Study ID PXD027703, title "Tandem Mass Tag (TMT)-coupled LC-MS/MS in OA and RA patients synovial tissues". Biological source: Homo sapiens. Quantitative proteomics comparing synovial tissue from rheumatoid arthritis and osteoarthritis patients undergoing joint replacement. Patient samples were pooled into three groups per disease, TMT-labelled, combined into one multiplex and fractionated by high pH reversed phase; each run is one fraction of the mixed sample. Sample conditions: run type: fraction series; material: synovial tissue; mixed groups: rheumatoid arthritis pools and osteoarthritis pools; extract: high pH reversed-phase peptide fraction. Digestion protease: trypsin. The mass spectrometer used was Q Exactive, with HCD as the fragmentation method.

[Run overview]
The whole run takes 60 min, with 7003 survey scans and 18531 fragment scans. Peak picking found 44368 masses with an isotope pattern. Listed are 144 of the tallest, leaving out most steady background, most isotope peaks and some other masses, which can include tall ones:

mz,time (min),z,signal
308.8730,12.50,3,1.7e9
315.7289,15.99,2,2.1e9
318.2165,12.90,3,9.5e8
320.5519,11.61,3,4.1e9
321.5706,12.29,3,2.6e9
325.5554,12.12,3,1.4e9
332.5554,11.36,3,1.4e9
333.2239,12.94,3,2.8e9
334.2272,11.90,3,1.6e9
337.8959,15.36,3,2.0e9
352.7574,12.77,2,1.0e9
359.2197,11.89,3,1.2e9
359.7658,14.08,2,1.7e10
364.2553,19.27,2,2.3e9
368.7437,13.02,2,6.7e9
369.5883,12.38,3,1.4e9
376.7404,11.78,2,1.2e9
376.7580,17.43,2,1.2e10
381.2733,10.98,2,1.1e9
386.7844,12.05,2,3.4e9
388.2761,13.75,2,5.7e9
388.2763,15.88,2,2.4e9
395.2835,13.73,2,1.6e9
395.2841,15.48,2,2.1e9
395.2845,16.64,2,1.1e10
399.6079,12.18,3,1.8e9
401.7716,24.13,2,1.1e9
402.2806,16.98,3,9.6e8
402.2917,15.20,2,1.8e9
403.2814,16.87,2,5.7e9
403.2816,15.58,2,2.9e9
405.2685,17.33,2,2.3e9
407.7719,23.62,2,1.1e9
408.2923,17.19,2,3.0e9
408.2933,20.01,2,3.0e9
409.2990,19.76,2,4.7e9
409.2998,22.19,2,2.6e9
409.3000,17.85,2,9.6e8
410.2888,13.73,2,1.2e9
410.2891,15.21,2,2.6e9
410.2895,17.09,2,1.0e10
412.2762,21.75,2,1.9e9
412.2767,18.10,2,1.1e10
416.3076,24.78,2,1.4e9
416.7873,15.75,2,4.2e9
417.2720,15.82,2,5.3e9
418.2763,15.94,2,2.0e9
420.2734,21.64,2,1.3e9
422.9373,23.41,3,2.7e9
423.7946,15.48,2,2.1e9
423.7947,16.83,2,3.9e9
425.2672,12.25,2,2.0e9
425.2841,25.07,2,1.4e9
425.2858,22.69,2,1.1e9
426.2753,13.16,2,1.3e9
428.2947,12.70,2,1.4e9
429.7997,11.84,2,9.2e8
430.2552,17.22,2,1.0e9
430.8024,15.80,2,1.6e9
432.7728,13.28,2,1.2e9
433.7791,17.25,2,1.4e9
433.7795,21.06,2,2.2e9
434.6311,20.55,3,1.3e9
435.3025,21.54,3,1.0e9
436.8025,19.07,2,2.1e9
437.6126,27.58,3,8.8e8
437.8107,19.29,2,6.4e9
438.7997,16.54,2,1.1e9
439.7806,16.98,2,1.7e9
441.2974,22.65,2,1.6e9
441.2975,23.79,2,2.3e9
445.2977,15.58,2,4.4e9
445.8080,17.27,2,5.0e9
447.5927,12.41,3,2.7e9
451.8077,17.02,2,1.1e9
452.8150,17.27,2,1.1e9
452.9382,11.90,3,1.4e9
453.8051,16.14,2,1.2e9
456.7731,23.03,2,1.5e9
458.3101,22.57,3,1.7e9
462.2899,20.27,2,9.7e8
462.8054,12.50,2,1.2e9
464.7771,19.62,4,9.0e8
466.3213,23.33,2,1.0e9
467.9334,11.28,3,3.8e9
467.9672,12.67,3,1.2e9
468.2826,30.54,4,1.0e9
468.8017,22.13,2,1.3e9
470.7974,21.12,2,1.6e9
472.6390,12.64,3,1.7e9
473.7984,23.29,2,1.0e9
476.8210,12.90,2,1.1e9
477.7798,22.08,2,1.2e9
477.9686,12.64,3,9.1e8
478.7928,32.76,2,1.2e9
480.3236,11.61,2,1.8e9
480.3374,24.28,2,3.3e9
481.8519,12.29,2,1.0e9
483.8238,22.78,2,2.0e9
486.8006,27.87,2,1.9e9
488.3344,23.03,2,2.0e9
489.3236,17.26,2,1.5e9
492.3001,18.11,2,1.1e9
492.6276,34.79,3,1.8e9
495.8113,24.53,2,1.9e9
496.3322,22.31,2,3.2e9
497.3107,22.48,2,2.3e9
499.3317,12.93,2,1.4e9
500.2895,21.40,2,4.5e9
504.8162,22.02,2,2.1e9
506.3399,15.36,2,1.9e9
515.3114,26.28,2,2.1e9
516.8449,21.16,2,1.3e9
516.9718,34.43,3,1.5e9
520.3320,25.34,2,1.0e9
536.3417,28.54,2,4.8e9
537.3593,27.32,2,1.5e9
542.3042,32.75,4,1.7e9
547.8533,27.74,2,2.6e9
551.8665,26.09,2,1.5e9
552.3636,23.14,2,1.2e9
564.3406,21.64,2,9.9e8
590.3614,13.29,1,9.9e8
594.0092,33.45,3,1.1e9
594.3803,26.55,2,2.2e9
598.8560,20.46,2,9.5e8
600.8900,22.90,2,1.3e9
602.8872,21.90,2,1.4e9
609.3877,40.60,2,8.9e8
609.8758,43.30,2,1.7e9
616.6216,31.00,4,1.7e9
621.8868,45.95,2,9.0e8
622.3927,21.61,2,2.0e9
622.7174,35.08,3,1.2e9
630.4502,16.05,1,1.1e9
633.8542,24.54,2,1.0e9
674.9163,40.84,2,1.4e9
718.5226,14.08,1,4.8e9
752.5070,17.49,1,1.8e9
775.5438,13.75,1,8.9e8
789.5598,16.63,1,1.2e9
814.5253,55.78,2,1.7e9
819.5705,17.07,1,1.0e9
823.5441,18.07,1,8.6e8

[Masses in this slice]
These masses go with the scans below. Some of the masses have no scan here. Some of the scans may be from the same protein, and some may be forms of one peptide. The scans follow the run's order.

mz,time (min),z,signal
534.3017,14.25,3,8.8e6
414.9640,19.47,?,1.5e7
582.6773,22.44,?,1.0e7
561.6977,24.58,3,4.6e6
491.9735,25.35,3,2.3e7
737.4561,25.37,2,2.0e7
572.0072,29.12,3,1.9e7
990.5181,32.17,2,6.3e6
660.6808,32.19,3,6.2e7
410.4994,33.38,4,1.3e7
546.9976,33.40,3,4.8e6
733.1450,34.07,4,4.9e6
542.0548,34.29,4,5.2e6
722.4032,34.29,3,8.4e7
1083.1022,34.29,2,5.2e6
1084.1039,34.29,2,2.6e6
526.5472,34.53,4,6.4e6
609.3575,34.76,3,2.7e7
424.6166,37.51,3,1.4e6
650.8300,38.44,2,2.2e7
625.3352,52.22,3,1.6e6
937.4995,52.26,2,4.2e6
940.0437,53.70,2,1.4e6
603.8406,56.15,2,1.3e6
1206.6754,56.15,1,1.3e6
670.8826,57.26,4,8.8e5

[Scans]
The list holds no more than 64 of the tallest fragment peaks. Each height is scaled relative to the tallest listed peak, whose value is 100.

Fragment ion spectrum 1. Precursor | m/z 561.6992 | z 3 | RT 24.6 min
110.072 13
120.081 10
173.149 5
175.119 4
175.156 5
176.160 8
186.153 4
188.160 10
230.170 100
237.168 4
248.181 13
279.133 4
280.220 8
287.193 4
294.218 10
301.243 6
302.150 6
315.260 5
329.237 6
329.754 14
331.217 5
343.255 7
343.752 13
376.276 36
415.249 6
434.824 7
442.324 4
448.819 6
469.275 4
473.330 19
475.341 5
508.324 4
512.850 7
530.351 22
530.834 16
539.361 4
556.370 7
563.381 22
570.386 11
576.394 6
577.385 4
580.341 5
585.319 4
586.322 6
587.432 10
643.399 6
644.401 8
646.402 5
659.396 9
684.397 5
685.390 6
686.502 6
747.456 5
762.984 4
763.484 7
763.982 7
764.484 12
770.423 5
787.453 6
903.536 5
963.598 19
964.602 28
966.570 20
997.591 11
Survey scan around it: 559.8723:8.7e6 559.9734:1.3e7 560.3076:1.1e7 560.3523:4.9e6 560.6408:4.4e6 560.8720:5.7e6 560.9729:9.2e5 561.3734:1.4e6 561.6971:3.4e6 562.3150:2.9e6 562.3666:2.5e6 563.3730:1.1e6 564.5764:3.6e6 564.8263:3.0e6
Sequence: (+229.16)-K(+229.16)VPLQEGPK(+229.16) (confidence 0.99)
Marked peaks:
| m/z | ion |
|---|---|
| 376.276 | y_1 |
| 473.330 | y_2 |
| 237.168 | y_2(2+) |
| 530.351 | y_3 |
| 659.396 | y_4 |
| 787.453 | y_5 |
| 997.591 | y_7 |
| 587.432 | b_1 |
| 294.218 | b_1(2+) |
| 686.502 | b_2 |
| 343.752 | b_2(2+) |
| 448.819 | b_4(2+) |
| 512.850 | b_5(2+) |
| 770.423 | y_5-NH3 |
| 230.170 | whole tag |

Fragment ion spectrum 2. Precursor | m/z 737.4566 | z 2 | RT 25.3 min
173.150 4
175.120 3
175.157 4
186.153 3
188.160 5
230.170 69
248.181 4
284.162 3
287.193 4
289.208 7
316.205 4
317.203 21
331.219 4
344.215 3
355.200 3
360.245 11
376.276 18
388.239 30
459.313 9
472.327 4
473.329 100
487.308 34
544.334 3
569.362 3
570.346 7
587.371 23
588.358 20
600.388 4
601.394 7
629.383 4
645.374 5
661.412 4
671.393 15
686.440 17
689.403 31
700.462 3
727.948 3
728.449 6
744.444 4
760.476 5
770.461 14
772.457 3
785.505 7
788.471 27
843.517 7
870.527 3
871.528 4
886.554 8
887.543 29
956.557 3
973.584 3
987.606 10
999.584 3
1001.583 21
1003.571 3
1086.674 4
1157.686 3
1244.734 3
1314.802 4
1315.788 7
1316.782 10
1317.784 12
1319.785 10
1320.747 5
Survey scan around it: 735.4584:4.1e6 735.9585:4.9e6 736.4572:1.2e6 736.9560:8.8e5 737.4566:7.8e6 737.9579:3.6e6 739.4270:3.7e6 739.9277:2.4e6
Sequence: (+229.16)-SAVTTVVNPK(+229.16) (confidence 0.99)
Marked peaks:
| m/z | ion |
|---|---|
| 376.276 | y_1 |
| 473.329 | y_2 |
| 587.371 | y_3 |
| 686.440 | y_4 |
| 785.505 | y_5 |
| 886.554 | y_6 |
| 987.606 | y_7 |
| 1086.674 | y_8 |
| 317.203 | b_1 |
| 388.239 | b_2 |
| 487.308 | b_3 |
| 588.358 | b_4 |
| 689.403 | b_5 |
| 788.471 | b_6 |
| 887.543 | b_7 |
| 1001.583 | b_8 |
| 569.362 | y_3-H2O |
| 570.346 | b_4-H2O |
| 671.393 | b_5-H2O |
| 770.461 | b_6-H2O |
| 289.208 | a_1 |
| 360.245 | a_2 |
| 459.313 | a_3 |
| 661.412 | a_5 |
| 760.476 | a_6 |
| 973.584 | a_8 |
| 728.449 | precursor-H2O(2+) |
| 230.170 | whole tag |

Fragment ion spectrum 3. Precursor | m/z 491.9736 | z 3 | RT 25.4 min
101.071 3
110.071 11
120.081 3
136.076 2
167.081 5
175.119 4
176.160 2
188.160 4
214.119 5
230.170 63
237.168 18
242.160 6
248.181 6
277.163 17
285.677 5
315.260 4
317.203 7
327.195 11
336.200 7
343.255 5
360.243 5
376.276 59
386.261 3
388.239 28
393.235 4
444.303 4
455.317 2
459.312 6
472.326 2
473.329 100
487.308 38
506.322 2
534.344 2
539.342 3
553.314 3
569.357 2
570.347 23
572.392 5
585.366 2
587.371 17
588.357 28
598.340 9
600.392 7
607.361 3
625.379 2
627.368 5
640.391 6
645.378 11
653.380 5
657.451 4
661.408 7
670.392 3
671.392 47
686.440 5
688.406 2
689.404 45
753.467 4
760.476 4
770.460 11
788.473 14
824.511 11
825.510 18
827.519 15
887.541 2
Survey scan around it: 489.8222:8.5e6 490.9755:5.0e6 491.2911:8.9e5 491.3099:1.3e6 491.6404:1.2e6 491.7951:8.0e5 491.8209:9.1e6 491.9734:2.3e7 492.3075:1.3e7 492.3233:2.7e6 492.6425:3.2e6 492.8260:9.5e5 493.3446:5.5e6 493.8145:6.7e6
Same neutral mass as scan 2, at another charge and at about the same time. Shared peaks include scan 2's b_4, b_5, b_6, b_7, y_1, y_2, y_3 and y_4.
Sequence: (+229.16)-SAVTTVVNPK(+229.16) (confidence 0.99)
Marked peaks:
| m/z | ion |
|---|---|
| 376.276 | y_1 |
| 473.329 | y_2 |
| 237.168 | y_2(2+) |
| 587.371 | y_3 |
| 686.440 | y_4 |
| 317.203 | b_1 |
| 388.239 | b_2 |
| 487.308 | b_3 |
| 588.357 | b_4 |
| 689.404 | b_5 |
| 788.473 | b_6 |
| 887.541 | b_7 |
| 455.317 | y_2-H2O |
| 569.357 | y_3-H2O |
| 285.677 | y_3-NH3(2+) |
| 570.347 | b_4-H2O |
| 671.392 | b_5-H2O |
| 770.460 | b_6-H2O |
| 360.243 | a_2 |
| 459.312 | a_3 |
| 661.408 | a_5 |
| 760.476 | a_6 |
| 214.119 | int VN |
| 230.170 | whole tag |

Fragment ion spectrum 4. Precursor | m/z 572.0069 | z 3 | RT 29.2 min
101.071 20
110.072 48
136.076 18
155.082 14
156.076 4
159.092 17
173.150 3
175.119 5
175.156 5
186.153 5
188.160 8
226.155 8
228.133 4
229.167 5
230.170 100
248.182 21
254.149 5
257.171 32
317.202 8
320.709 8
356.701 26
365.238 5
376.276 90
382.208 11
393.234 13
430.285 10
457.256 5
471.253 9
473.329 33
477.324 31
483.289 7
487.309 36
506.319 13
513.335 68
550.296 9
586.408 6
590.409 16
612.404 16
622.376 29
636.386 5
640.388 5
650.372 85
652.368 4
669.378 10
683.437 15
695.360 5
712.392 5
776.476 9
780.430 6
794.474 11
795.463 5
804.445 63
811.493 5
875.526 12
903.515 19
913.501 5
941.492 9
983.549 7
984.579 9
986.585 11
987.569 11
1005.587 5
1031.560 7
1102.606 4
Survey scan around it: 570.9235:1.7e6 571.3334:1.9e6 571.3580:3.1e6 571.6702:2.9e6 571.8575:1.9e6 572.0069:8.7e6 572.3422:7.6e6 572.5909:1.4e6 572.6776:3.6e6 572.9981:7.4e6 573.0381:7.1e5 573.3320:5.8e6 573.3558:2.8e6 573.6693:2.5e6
Sequence: (+229.16)-SLGYPGVQAVHK(+229.16) (confidence 0.99)
Marked peaks:
| m/z | ion |
|---|---|
| 376.276 | y_1 |
| 513.335 | y_2 |
| 257.171 | y_2(2+) |
| 612.404 | y_3 |
| 683.437 | y_4 |
| 811.493 | y_5 |
| 317.202 | b_1 |
| 430.285 | b_2 |
| 487.309 | b_3 |
| 650.372 | b_4 |
| 804.445 | b_6 |
| 903.515 | b_7 |
| 1102.606 | b_9 |
| 794.474 | y_5-NH3 |
| 622.376 | a_4 |
| 155.082 | int PG |
| 228.133 | int VQ |
| 254.149 | int PGV |
| 382.208 | int PGVQ |
| 101.071 | Q immonium |
| 110.072 | H immonium |
| 136.076 | Y immonium |
| 230.170 | whole tag |

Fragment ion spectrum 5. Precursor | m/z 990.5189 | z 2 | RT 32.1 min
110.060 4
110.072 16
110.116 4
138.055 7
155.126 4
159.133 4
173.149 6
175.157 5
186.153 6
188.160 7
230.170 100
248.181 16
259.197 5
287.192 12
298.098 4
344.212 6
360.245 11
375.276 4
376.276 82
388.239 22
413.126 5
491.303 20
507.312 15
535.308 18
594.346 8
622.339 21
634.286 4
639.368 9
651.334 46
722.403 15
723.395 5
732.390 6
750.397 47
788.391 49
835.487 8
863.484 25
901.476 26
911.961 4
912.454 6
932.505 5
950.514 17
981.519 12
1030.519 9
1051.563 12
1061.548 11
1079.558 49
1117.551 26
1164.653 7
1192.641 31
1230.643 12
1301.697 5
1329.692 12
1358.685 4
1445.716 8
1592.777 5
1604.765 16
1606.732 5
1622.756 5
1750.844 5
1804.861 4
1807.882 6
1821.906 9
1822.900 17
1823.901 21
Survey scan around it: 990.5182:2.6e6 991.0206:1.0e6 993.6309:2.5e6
Sequence: (+229.16)-GTFSQLSELHC(+57.02)DK(+229.16) (confidence 0.99)
Marked peaks:
| m/z | ion |
|---|---|
| 376.276 | y_1 |
| 491.303 | y_2 |
| 651.334 | y_3 |
| 788.391 | y_4 |
| 901.476 | y_5 |
| 1030.519 | y_6 |
| 1117.551 | y_7 |
| 1230.643 | y_8 |
| 1358.685 | y_9 |
| 1445.716 | y_10 |
| 287.192 | b_1 |
| 388.239 | b_2 |
| 535.308 | b_3 |
| 622.339 | b_4 |
| 750.397 | b_5 |
| 863.484 | b_6 |
| 950.514 | b_7 |
| 1079.558 | b_8 |
| 1192.641 | b_9 |
| 1329.692 | b_10 |
| 1604.765 | b_12 |
| 732.390 | b_5-H2O |
| 932.505 | b_7-H2O |
| 1061.548 | b_8-H2O |
| 259.197 | a_1 |
| 360.245 | a_2 |
| 507.312 | a_3 |
| 594.346 | a_4 |
| 722.403 | a_5 |
| 835.487 | a_6 |
| 1051.563 | a_8 |
| 1164.653 | a_9 |
| 1301.697 | a_10 |
| 981.519 | precursor-H2O(2+) |
| 298.098 | int HC(+57.02) |
| 413.126 | int HC(+57.02)D |
| 110.072 | H immonium |
| 230.170 | whole tag |

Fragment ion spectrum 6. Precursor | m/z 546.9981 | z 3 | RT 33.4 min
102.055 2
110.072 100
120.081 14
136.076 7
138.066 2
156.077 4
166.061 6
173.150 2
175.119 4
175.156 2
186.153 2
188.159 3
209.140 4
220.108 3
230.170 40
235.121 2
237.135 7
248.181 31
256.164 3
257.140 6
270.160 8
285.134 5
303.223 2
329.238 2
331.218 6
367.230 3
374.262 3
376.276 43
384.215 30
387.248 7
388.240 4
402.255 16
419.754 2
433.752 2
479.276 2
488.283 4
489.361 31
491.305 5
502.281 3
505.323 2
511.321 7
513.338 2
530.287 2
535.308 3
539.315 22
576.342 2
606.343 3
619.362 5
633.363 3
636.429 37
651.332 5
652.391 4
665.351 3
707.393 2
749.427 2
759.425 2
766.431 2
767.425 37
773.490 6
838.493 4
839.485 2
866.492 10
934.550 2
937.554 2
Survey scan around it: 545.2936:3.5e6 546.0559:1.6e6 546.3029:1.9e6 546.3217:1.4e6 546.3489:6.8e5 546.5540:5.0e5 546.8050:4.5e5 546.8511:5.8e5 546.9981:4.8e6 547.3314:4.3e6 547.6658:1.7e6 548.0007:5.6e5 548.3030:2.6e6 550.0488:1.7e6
Sequence: (+229.16)-TAHIDVHFLK(+229.16) (confidence 0.99)
Marked peaks:
| m/z | ion |
|---|---|
| 376.276 | y_1 |
| 489.361 | y_2 |
| 636.429 | y_3 |
| 773.490 | y_4 |
| 387.248 | y_4(2+) |
| 619.362 | y_8(2+) |
| 331.218 | b_1 |
| 402.255 | b_2 |
| 539.315 | b_3 |
| 270.160 | b_3(2+) |
| 767.425 | b_5 |
| 384.215 | b_5(2+) |
| 866.492 | b_6 |
| 433.752 | b_6(2+) |
| 502.281 | b_7(2+) |
| 303.223 | a_1 |
| 374.262 | a_2 |
| 511.321 | a_3 |
| 838.493 | a_6 |
| 209.140 | int VH-CO |
| 237.135 | int VH |
| 257.140 | int HF-CO |
| 285.134 | int HF |
| 110.072 | H immonium |
| 120.081 | F immonium |
| 230.170 | whole tag |

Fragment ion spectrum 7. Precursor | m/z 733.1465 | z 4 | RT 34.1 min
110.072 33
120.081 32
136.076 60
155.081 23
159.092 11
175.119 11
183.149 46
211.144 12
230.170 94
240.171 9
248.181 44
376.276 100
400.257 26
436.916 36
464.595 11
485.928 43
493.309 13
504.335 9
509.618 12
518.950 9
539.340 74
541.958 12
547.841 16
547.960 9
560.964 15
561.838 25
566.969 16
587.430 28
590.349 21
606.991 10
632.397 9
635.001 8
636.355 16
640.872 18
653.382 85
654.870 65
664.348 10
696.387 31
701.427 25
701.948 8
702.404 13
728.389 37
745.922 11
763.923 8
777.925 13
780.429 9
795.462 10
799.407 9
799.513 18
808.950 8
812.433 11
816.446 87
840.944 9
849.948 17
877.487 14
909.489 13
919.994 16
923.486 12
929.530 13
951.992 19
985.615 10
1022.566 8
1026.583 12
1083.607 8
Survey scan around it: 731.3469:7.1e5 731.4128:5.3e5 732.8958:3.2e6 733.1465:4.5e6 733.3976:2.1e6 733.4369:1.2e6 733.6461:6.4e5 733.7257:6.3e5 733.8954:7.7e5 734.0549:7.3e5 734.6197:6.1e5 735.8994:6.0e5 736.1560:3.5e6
Sequence: (+229.16)-K(+229.16)PDVSHGEM(+15.99)VSGFGPIYNYK(+229.16) via the M+1 peak (confidence 0.99)
Marked peaks:
| m/z | ion |
|---|---|
| 376.276 | y_1 |
| 539.340 | y_2 |
| 653.382 | y_3 |
| 816.446 | y_4 |
| 929.530 | y_5 |
| 1026.583 | y_6 |
| 1083.607 | y_7 |
| 587.430 | b_1 |
| 799.513 | b_3 |
| 400.257 | b_3(2+) |
| 985.615 | b_5 |
| 493.309 | b_5(2+) |
| 561.838 | b_6(2+) |
| 590.349 | b_7(2+) |
| 654.870 | b_8(2+) |
| 436.916 | b_8(3+) |
| 728.389 | b_9(2+) |
| 485.928 | b_9(3+) |
| 777.925 | b_10(2+) |
| 518.950 | b_10(3+) |
| 547.960 | b_11(3+) |
| 849.948 | b_12(2+) |
| 566.969 | b_12(3+) |
| 923.486 | b_13(2+) |
| 951.992 | b_14(2+) |
| 635.001 | b_14(3+) |
| 636.355 | y_3-NH3 |
| 812.433 | b_11-H2O(2+) |
| 840.944 | b_12-H2O(2+) |
| 155.081 | int GP |
| 183.149 | int PI-CO |
| 211.144 | int PI |
| 110.072 | H immonium |
| 120.081 | F immonium |
| 136.076 | Y immonium |
| 230.170 | whole tag |

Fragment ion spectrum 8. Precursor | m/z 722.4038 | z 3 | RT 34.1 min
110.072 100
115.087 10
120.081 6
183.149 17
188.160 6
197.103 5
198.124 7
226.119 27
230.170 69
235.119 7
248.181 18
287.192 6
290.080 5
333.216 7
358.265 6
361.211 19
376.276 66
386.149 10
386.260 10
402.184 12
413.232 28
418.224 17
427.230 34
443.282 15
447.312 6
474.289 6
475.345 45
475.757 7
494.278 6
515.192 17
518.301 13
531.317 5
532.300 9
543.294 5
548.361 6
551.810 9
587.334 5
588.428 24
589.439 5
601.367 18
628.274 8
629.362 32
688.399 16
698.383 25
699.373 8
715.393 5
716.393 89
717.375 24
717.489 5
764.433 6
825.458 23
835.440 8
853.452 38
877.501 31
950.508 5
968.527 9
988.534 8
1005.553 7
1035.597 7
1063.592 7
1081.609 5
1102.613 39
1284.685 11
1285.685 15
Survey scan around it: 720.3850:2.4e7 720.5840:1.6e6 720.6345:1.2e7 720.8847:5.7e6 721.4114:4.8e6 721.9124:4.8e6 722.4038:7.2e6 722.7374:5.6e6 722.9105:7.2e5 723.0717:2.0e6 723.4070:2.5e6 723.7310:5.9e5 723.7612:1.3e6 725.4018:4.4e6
Sequence: (+229.16)-GVGWSHPLPQC(+57.02)EIVK(+229.16) (confidence 0.99)
Marked peaks:
| m/z | ion |
|---|---|
| 376.276 | y_1 |
| 475.345 | y_2 |
| 588.428 | y_3 |
| 877.501 | y_5 |
| 1005.553 | y_6 |
| 1102.613 | y_7 |
| 551.810 | y_7(2+) |
| 287.192 | b_1 |
| 386.260 | b_2 |
| 443.282 | b_3 |
| 629.362 | b_4 |
| 716.393 | b_5 |
| 853.452 | b_6 |
| 427.230 | b_6(2+) |
| 950.508 | b_7 |
| 475.757 | b_7(2+) |
| 1063.592 | b_8 |
| 532.300 | b_8(2+) |
| 988.534 | y_6-NH3 |
| 494.278 | y_6-H2O(2+) |
| 543.294 | y_7-NH3(2+) |
| 698.383 | b_5-H2O |
| 835.440 | b_6-H2O |
| 418.224 | b_6-H2O(2+) |
| 358.265 | a_2 |
| 601.367 | a_4 |
| 688.399 | a_5 |
| 825.458 | a_6 |
| 1035.597 | a_8 |
| 198.124 | int PQ-CO |
| 226.119 | int PQ |
| 235.119 | int HP |
| 290.080 | int C(+57.02)E |
| 386.149 | int PQC(+57.02) |
| 515.192 | int PQC(+57.02)E |
| 628.274 | int PQC(+57.02)EI |
| 110.072 | H immonium |
| 230.170 | whole tag |

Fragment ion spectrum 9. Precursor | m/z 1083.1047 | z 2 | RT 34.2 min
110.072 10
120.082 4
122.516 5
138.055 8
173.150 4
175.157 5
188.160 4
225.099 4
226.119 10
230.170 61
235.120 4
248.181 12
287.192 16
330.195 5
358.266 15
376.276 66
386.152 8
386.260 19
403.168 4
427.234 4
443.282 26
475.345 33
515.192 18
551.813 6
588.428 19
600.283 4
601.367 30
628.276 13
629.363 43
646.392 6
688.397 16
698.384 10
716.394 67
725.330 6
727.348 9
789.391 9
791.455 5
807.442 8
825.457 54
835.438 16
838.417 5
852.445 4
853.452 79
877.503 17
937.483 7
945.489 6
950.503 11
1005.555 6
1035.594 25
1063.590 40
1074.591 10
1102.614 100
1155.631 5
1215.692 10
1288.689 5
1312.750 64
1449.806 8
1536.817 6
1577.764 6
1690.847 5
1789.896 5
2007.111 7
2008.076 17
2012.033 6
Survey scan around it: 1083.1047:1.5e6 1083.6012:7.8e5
The same neutral mass as scan 8, at another charge and at about the same time. Recurring here: scan 8's b_8, y_1, y_2, y_3, y_5, y_6, y_7 and y_7(2+).
Sequence: (+229.16)-GVGWSHPLPQC(+57.02)EIVK(+229.16) (confidence 0.99)
Marked peaks:
| m/z | ion |
|---|---|
| 376.276 | y_1 |
| 475.345 | y_2 |
| 588.428 | y_3 |
| 877.503 | y_5 |
| 1005.555 | y_6 |
| 1102.614 | y_7 |
| 551.813 | y_7(2+) |
| 1215.692 | y_8 |
| 1312.750 | y_9 |
| 1449.806 | y_10 |
| 287.192 | b_1 |
| 386.260 | b_2 |
| 443.282 | b_3 |
| 629.363 | b_4 |
| 716.394 | b_5 |
| 853.452 | b_6 |
| 950.503 | b_7 |
| 1063.590 | b_8 |
| 1288.689 | b_10 |
| 1577.764 | b_12 |
| 789.391 | b_12(2+) |
| 1690.847 | b_13 |
| 698.384 | b_5-H2O |
| 835.438 | b_6-H2O |
| 358.266 | a_2 |
| 601.367 | a_4 |
| 688.397 | a_5 |
| 825.457 | a_6 |
| 1035.594 | a_8 |
| 1074.591 | precursor-NH3(2+) |
| 225.099 | int SH |
| 226.119 | int PQ |
| 235.120 | int HP |
| 386.152 | int PQC(+57.02) |
| 403.168 | int C(+57.02)EI |
| 515.192 | int PQC(+57.02)E |
| 628.276 | int PQC(+57.02)EI |
| 725.330 | int PLPQC(+57.02)E |
| 727.348 | int PQC(+57.02)EIV |
| 110.072 | H immonium |
| 230.170 | whole tag |

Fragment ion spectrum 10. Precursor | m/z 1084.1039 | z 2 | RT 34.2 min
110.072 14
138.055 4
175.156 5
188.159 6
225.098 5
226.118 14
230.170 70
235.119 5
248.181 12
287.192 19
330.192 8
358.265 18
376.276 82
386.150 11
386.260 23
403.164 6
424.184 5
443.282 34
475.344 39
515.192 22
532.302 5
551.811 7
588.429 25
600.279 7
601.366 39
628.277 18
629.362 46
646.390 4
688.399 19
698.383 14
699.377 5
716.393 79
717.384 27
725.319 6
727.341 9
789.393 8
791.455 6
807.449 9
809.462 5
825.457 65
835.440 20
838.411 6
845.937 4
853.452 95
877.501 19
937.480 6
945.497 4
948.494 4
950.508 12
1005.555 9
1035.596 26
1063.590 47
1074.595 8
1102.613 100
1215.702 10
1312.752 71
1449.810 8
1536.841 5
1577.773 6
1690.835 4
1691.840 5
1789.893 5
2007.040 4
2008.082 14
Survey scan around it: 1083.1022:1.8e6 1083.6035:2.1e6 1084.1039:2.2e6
Sequence: (+229.16)-GVGWSHPLPQC(+57.02)EIVK(+229.16) via the M+2 peak (confidence 0.99)
Marked peaks:
| m/z | ion |
|---|---|
| 376.276 | y_1 |
| 475.344 | y_2 |
| 588.429 | y_3 |
| 877.501 | y_5 |
| 1005.555 | y_6 |
| 1102.613 | y_7 |
| 551.811 | y_7(2+) |
| 1215.702 | y_8 |
| 1312.752 | y_9 |
| 1449.810 | y_10 |
| 1536.841 | y_11 |
| 287.192 | b_1 |
| 386.260 | b_2 |
| 443.282 | b_3 |
| 629.362 | b_4 |
| 716.393 | b_5 |
| 853.452 | b_6 |
| 950.508 | b_7 |
| 1063.590 | b_8 |
| 532.302 | b_8(2+) |
| 1577.773 | b_12 |
| 789.393 | b_12(2+) |
| 845.937 | b_13(2+) |
| 698.383 | b_5-H2O |
| 835.440 | b_6-H2O |
| 358.265 | a_2 |
| 601.366 | a_4 |
| 688.399 | a_5 |
| 825.457 | a_6 |
| 1035.596 | a_8 |
| 1074.595 | precursor-NH3(2+) |
| 225.098 | int SH |
| 226.118 | int PQ |
| 235.119 | int HP |
| 386.150 | int PQC(+57.02) |
| 403.164 | int C(+57.02)EI |
| 515.192 | int PQC(+57.02)E |
| 628.277 | int PQC(+57.02)EI |
| 727.341 | int PQC(+57.02)EIV |
| 110.072 | H immonium |
| 230.170 | whole tag |

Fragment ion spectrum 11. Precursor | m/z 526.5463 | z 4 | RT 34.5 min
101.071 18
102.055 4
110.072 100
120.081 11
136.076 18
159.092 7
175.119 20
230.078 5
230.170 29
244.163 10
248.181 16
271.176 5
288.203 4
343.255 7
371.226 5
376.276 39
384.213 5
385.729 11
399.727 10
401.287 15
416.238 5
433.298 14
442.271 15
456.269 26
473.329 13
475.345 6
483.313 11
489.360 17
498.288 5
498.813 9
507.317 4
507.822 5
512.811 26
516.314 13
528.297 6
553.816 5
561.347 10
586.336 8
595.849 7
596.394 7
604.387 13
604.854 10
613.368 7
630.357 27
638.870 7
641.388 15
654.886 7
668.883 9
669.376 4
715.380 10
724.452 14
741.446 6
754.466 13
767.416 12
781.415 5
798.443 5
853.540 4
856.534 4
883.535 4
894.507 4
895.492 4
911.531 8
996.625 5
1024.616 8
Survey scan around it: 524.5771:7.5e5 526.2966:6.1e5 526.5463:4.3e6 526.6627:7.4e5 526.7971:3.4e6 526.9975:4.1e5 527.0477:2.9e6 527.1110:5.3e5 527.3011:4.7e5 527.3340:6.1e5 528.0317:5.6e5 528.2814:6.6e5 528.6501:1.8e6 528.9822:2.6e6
Sequence: (+229.16)-REPWLLPSQHNDIIR (confidence 0.99)
Marked peaks:
| m/z | ion |
|---|---|
| 175.119 | y_1 |
| 288.203 | y_2 |
| 401.287 | y_3 |
| 516.314 | y_4 |
| 630.357 | y_5 |
| 767.416 | y_6 |
| 384.213 | y_6(2+) |
| 798.443 | b_4 |
| 399.727 | b_4(2+) |
| 911.531 | b_5 |
| 456.269 | b_5(2+) |
| 1024.616 | b_6 |
| 512.811 | b_6(2+) |
| 604.854 | b_8(2+) |
| 668.883 | b_9(2+) |
| 271.176 | y_2-NH3 |
| 498.288 | b_2-NH3 |
| 781.415 | b_4-NH3 |
| 894.507 | b_5-NH3 |
| 595.849 | b_8-H2O(2+) |
| 883.535 | a_5 |
| 996.625 | a_6 |
| 230.078 | int ND |
| 101.071 | Q immonium |
| 102.055 | E immonium |
| 110.072 | H immonium |
| 159.092 | W immonium |
| 230.170 | whole tag |
Looks chimeric with: (+229.16)-GPVLQLHDLK(+229.16) (3+), giving y_1 376.276, b_3 483.313, y_2 489.360, b_4 596.394, y_3 604.387, b_5 724.452, y_4 741.446

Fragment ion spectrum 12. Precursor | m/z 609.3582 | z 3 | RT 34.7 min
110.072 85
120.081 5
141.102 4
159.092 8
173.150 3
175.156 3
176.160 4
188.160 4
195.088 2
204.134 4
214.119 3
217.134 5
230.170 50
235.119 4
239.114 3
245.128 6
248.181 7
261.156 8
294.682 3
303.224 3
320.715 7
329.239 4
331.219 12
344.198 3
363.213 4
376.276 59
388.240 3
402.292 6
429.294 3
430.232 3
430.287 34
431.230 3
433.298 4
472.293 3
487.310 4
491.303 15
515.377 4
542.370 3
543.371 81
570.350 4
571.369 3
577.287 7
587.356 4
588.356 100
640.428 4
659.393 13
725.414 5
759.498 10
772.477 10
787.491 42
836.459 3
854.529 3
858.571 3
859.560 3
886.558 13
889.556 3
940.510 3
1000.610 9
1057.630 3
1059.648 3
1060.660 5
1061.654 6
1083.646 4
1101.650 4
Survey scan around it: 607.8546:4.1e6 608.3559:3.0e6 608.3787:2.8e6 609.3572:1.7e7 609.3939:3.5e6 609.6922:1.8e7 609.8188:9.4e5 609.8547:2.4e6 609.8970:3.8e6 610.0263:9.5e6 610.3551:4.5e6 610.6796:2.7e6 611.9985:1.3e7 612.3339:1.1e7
Sequence: (+229.16)-TVLPFVNTHPDK(+229.16) (confidence 0.99)
Marked peaks:
| m/z | ion |
|---|---|
| 376.276 | y_1 |
| 491.303 | y_2 |
| 588.356 | y_3 |
| 294.682 | y_3(2+) |
| 725.414 | y_4 |
| 363.213 | y_4(2+) |
| 940.510 | y_6 |
| 331.219 | b_1 |
| 430.287 | b_2 |
| 543.371 | b_3 |
| 640.428 | b_4 |
| 787.491 | b_5 |
| 886.558 | b_6 |
| 1000.610 | b_7 |
| 1101.650 | b_8 |
| 570.350 | y_3-H2O |
| 1083.646 | b_8-H2O |
| 303.224 | a_1 |
| 402.292 | a_2 |
| 515.377 | a_3 |
| 759.498 | a_5 |
| 858.571 | a_6 |
| 214.119 | int VN |
| 217.134 | int PF-CO |
| 235.119 | int HP |
| 239.114 | int TH |
| 245.128 | int PF |
| 344.198 | int PFV |
| 110.072 | H immonium |
| 120.081 | F immonium |
| 230.170 | whole tag |

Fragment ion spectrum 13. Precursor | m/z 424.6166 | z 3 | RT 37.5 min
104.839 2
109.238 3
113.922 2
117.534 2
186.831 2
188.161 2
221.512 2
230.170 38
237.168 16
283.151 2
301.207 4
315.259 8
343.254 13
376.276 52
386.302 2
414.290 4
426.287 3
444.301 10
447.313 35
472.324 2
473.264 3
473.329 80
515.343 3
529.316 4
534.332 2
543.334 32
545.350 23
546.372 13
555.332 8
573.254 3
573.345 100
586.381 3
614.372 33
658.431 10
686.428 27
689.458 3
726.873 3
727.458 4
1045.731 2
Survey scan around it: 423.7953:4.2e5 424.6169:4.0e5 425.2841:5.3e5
Sequence: (+229.16)-LTEIIPK(+229.16) (confidence 0.99)
Marked peaks:
| m/z | ion |
|---|---|
| 376.276 | y_1 |
| 473.329 | y_2 |
| 237.168 | y_2(2+) |
| 343.254 | b_1 |
| 444.301 | b_2 |
| 573.345 | b_3 |
| 686.428 | b_4 |
| 426.287 | b_2-H2O |
| 555.332 | b_3-H2O |
| 315.259 | a_1 |
| 545.350 | a_3 |
| 658.431 | a_4 |
| 230.170 | whole tag |

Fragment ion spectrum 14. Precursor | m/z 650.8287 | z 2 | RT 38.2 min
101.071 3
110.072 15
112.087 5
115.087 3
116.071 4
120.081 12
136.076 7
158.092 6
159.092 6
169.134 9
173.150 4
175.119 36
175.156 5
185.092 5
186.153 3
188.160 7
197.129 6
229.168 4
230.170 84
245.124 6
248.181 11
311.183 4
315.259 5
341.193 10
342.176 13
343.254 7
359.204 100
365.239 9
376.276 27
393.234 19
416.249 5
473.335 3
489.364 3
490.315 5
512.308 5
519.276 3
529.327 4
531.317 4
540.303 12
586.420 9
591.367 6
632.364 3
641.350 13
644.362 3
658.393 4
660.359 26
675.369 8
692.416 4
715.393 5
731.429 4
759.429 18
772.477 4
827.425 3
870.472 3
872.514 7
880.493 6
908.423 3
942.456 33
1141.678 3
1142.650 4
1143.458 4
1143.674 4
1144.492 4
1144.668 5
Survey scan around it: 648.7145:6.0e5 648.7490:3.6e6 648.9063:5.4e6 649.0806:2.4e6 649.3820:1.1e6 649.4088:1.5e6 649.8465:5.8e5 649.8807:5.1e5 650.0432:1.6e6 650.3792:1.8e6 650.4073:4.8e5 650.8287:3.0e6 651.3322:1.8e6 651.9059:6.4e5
Sequence: (+229.16)-YFTWDPSR (confidence 0.99)
Marked peaks:
| m/z | ion |
|---|---|
| 175.119 | y_1 |
| 359.204 | y_3 |
| 908.423 | y_7 |
| 393.234 | b_1 |
| 540.303 | b_2 |
| 641.350 | b_3 |
| 827.425 | b_4 |
| 942.456 | b_5 |
| 158.092 | y_1-NH3 |
| 245.124 | y_2-NH3 |
| 341.193 | y_3-H2O |
| 342.176 | y_3-NH3 |
| 365.239 | a_1 |
| 512.308 | a_2 |
| 185.092 | int PS |
| 112.087 | R-NH3 immonium |
| 120.081 | F immonium |
| 136.076 | Y immonium |
| 159.092 | W immonium |
| 230.170 | whole tag |

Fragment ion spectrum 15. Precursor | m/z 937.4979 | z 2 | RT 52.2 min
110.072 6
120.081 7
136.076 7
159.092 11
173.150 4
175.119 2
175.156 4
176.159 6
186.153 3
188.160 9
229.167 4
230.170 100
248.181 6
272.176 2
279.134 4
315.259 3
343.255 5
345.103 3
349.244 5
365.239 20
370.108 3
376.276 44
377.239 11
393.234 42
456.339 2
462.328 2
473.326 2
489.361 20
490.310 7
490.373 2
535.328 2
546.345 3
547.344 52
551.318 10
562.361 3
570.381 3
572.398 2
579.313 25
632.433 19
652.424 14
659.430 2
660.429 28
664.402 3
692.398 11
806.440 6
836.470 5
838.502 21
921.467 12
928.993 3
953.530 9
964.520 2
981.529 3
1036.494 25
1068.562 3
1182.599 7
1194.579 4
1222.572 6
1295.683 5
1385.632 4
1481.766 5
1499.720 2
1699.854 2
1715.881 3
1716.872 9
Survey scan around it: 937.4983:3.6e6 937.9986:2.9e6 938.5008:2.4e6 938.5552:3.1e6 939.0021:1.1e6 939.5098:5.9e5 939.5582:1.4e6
Sequence: (+229.16)-YWLNDDWYLK(+229.16) (confidence 0.99)
Marked peaks:
| m/z | ion |
|---|---|
| 376.276 | y_1 |
| 489.361 | y_2 |
| 652.424 | y_3 |
| 838.502 | y_4 |
| 953.530 | y_5 |
| 1068.562 | y_6 |
| 1182.599 | y_7 |
| 1295.683 | y_8 |
| 1481.766 | y_9 |
| 393.234 | b_1 |
| 579.313 | b_2 |
| 692.398 | b_3 |
| 806.440 | b_4 |
| 921.467 | b_5 |
| 1036.494 | b_6 |
| 1222.572 | b_7 |
| 1385.632 | b_8 |
| 365.239 | a_1 |
| 551.318 | a_2 |
| 664.402 | a_3 |
| 1194.579 | a_7 |
| 928.993 | precursor-NH3(2+) |
| 345.103 | int NDD |
| 136.076 | Y immonium |
| 159.092 | W immonium |
| 230.170 | whole tag |

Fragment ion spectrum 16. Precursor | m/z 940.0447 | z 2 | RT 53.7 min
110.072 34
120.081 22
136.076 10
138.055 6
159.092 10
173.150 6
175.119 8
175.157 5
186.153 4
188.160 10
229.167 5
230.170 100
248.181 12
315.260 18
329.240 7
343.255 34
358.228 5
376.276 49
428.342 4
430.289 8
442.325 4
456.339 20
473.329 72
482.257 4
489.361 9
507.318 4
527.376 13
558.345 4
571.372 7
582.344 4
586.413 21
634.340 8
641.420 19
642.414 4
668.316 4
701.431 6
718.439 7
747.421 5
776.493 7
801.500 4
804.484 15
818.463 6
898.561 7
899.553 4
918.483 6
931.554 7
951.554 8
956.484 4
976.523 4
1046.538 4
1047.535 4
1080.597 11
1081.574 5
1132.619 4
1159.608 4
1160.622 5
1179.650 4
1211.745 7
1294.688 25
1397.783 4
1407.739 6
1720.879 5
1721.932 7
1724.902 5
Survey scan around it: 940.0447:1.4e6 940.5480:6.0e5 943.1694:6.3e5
Sequence: (+229.16)-QFELALQLAEMK(+229.16) (confidence 0.90)
Marked peaks:
| m/z | ion |
|---|---|
| 376.276 | y_1 |
| 507.318 | y_2 |
| 358.228 | b_1 |
| 634.340 | b_3 |
| 747.421 | b_4 |
| 818.463 | b_5 |
| 931.554 | b_6 |
| 120.081 | F immonium |
| 230.170 | whole tag |
Looks chimeric with: (+229.16)-LLANYFEVDIPK(+229.16) (2+), giving b_2 456.339, y_2 473.329, b_3 527.376, y_3 586.413, b_4 641.420, b_5 804.484, b_6 951.554, b_7 1080.597, b_9 1294.688

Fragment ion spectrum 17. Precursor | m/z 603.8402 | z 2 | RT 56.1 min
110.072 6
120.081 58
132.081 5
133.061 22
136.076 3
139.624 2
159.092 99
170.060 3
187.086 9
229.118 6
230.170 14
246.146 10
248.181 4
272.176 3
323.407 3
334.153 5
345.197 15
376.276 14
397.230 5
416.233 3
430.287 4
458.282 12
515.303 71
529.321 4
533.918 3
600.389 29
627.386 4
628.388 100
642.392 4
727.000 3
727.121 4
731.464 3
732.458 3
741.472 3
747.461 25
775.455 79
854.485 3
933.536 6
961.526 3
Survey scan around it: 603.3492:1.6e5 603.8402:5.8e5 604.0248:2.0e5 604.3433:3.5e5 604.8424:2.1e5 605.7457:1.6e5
Sequence: (+229.16)-DLGIFWLN (confidence 0.99)
Marked peaks:
| m/z | ion |
|---|---|
| 133.061 | y_1 |
| 246.146 | y_2 |
| 345.197 | b_1 |
| 458.282 | b_2 |
| 515.303 | b_3 |
| 628.388 | b_4 |
| 775.455 | b_5 |
| 961.526 | b_6 |
| 229.118 | y_2-NH3 |
| 430.287 | a_2 |
| 600.389 | a_4 |
| 747.461 | a_5 |
| 933.536 | a_6 |
| 334.153 | int FW |
| 120.081 | F immonium |
| 159.092 | W immonium |
| 230.170 | whole tag |

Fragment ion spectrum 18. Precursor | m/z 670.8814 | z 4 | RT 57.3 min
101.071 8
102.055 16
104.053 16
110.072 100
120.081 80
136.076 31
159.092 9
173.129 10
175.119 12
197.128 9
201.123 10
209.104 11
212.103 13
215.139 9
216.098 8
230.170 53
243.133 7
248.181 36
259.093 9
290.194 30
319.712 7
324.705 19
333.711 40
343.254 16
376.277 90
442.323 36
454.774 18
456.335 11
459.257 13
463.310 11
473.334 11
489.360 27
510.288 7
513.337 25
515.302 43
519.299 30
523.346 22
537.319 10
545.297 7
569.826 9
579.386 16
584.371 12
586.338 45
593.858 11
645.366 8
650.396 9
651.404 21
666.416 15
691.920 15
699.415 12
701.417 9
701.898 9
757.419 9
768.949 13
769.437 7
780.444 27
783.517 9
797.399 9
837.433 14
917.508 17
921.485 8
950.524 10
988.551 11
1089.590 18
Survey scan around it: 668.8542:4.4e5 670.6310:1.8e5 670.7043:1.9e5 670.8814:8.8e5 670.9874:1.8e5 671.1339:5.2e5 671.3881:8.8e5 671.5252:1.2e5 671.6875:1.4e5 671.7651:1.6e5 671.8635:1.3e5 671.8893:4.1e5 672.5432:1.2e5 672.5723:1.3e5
Sequence: (+229.16)-IVHSIEEIQSLITAHEQFK(+229.16) (confidence 0.99)
Marked peaks:
| m/z | ion |
|---|---|
| 376.277 | y_1 |
| 523.346 | y_2 |
| 651.404 | y_3 |
| 780.444 | y_4 |
| 917.508 | y_5 |
| 459.257 | y_5(2+) |
| 988.551 | y_6 |
| 1089.590 | y_7 |
| 545.297 | y_7(2+) |
| 701.898 | y_10(2+) |
| 343.254 | b_1 |
| 442.323 | b_2 |
| 579.386 | b_3 |
| 290.194 | b_3(2+) |
| 666.416 | b_4 |
| 333.711 | b_4(2+) |
| 454.774 | b_6(2+) |
| 519.299 | b_7(2+) |
| 757.419 | y_11-NH3(2+) |
| 324.705 | b_4-H2O(2+) |
| 510.288 | b_7-H2O(2+) |
| 173.129 | int SI-CO |
| 197.128 | int IT-H2O |
| 201.123 | int SI |
| 209.104 | int AH |
| 215.139 | int IT |
| 216.098 | int QS |
| 243.133 | int IE |
| 259.093 | int EE |
| 101.071 | Q immonium |
| 102.055 | E immonium |
| 110.072 | H immonium |
| 120.081 | F immonium |
| 230.170 | whole tag |

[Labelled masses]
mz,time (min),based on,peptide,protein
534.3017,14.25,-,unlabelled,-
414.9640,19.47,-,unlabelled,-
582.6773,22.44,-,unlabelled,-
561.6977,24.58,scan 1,(+229.16)-K(+229.16)VPLQEGPK(+229.16),PTPN12
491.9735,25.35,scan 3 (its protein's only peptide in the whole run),(+229.16)-SAVTTVVNPK(+229.16),ITGB1 (rests on one peptide)
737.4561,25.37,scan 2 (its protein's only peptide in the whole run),(+229.16)-SAVTTVVNPK(+229.16),ITGB1 (rests on one peptide)
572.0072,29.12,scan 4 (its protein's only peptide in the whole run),(+229.16)-SLGYPGVQAVHK(+229.16),MSR1 (rests on one peptide)
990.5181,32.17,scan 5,(+229.16)-GTFSQLSELHC(+57.02)DK(+229.16),HBD (or a close relative)
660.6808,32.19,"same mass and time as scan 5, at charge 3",(+229.16)-GTFSQLSELHC(+57.02)DK(+229.16),HBD (or a close relative)
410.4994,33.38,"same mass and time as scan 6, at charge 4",(+229.16)-TAHIDVHFLK(+229.16),ITGA6
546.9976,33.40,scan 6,(+229.16)-TAHIDVHFLK(+229.16),ITGA6
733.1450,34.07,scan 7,(+229.16)-K(+229.16)PDVSHGEM(+15.99)VSGFGPIYNYK(+229.16) via the M+1 peak,C4BPA
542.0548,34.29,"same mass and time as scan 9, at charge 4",(+229.16)-GVGWSHPLPQC(+57.02)EIVK(+229.16),C4BPA
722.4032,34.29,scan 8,(+229.16)-GVGWSHPLPQC(+57.02)EIVK(+229.16),C4BPA
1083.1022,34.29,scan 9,(+229.16)-GVGWSHPLPQC(+57.02)EIVK(+229.16),C4BPA
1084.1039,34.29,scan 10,(+229.16)-GVGWSHPLPQC(+57.02)EIVK(+229.16) via the M+2 peak,C4BPA
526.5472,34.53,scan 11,(+229.16)-REPWLLPSQHNDIIR,GANAB
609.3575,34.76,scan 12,(+229.16)-TVLPFVNTHPDK(+229.16),ITGB2
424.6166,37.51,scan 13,(+229.16)-LTEIIPK(+229.16),ITGB2
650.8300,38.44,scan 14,(+229.16)-YFTWDPSR,GANAB
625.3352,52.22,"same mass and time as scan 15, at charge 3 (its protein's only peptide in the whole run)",(+229.16)-YWLNDDWYLK(+229.16),ALOX5 (rests on one peptide)
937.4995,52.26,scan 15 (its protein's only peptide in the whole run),(+229.16)-YWLNDDWYLK(+229.16),ALOX5 (rests on one peptide)
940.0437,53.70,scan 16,(+229.16)-QFELALQLAEMK(+229.16),VPS39
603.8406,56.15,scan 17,(+229.16)-DLGIFWLN,GANAB
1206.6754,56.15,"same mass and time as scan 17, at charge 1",(+229.16)-DLGIFWLN,GANAB
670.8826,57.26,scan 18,(+229.16)-IVHSIEEIQSLITAHEQFK(+229.16),ACTN2

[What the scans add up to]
- Scans 7, 8, 9 and 10: 2 peptides of C4b-binding protein alpha chain (C4BPA, P04003). These scans cover residues 160-174 and 241-260 of its 597 residues.
- Scans 11, 14 and 17: 3 peptides of Neutral alpha-glucosidase AB (GANAB, Q14697). These scans cover residues 310-317, 438-445 and 684-698 of its 944 residues.
- Scans 12 and 13: 2 peptides of Integrin beta-2 (ITGB2, P05107). These scans cover residues 175-186 and 333-339 of its 769 residues.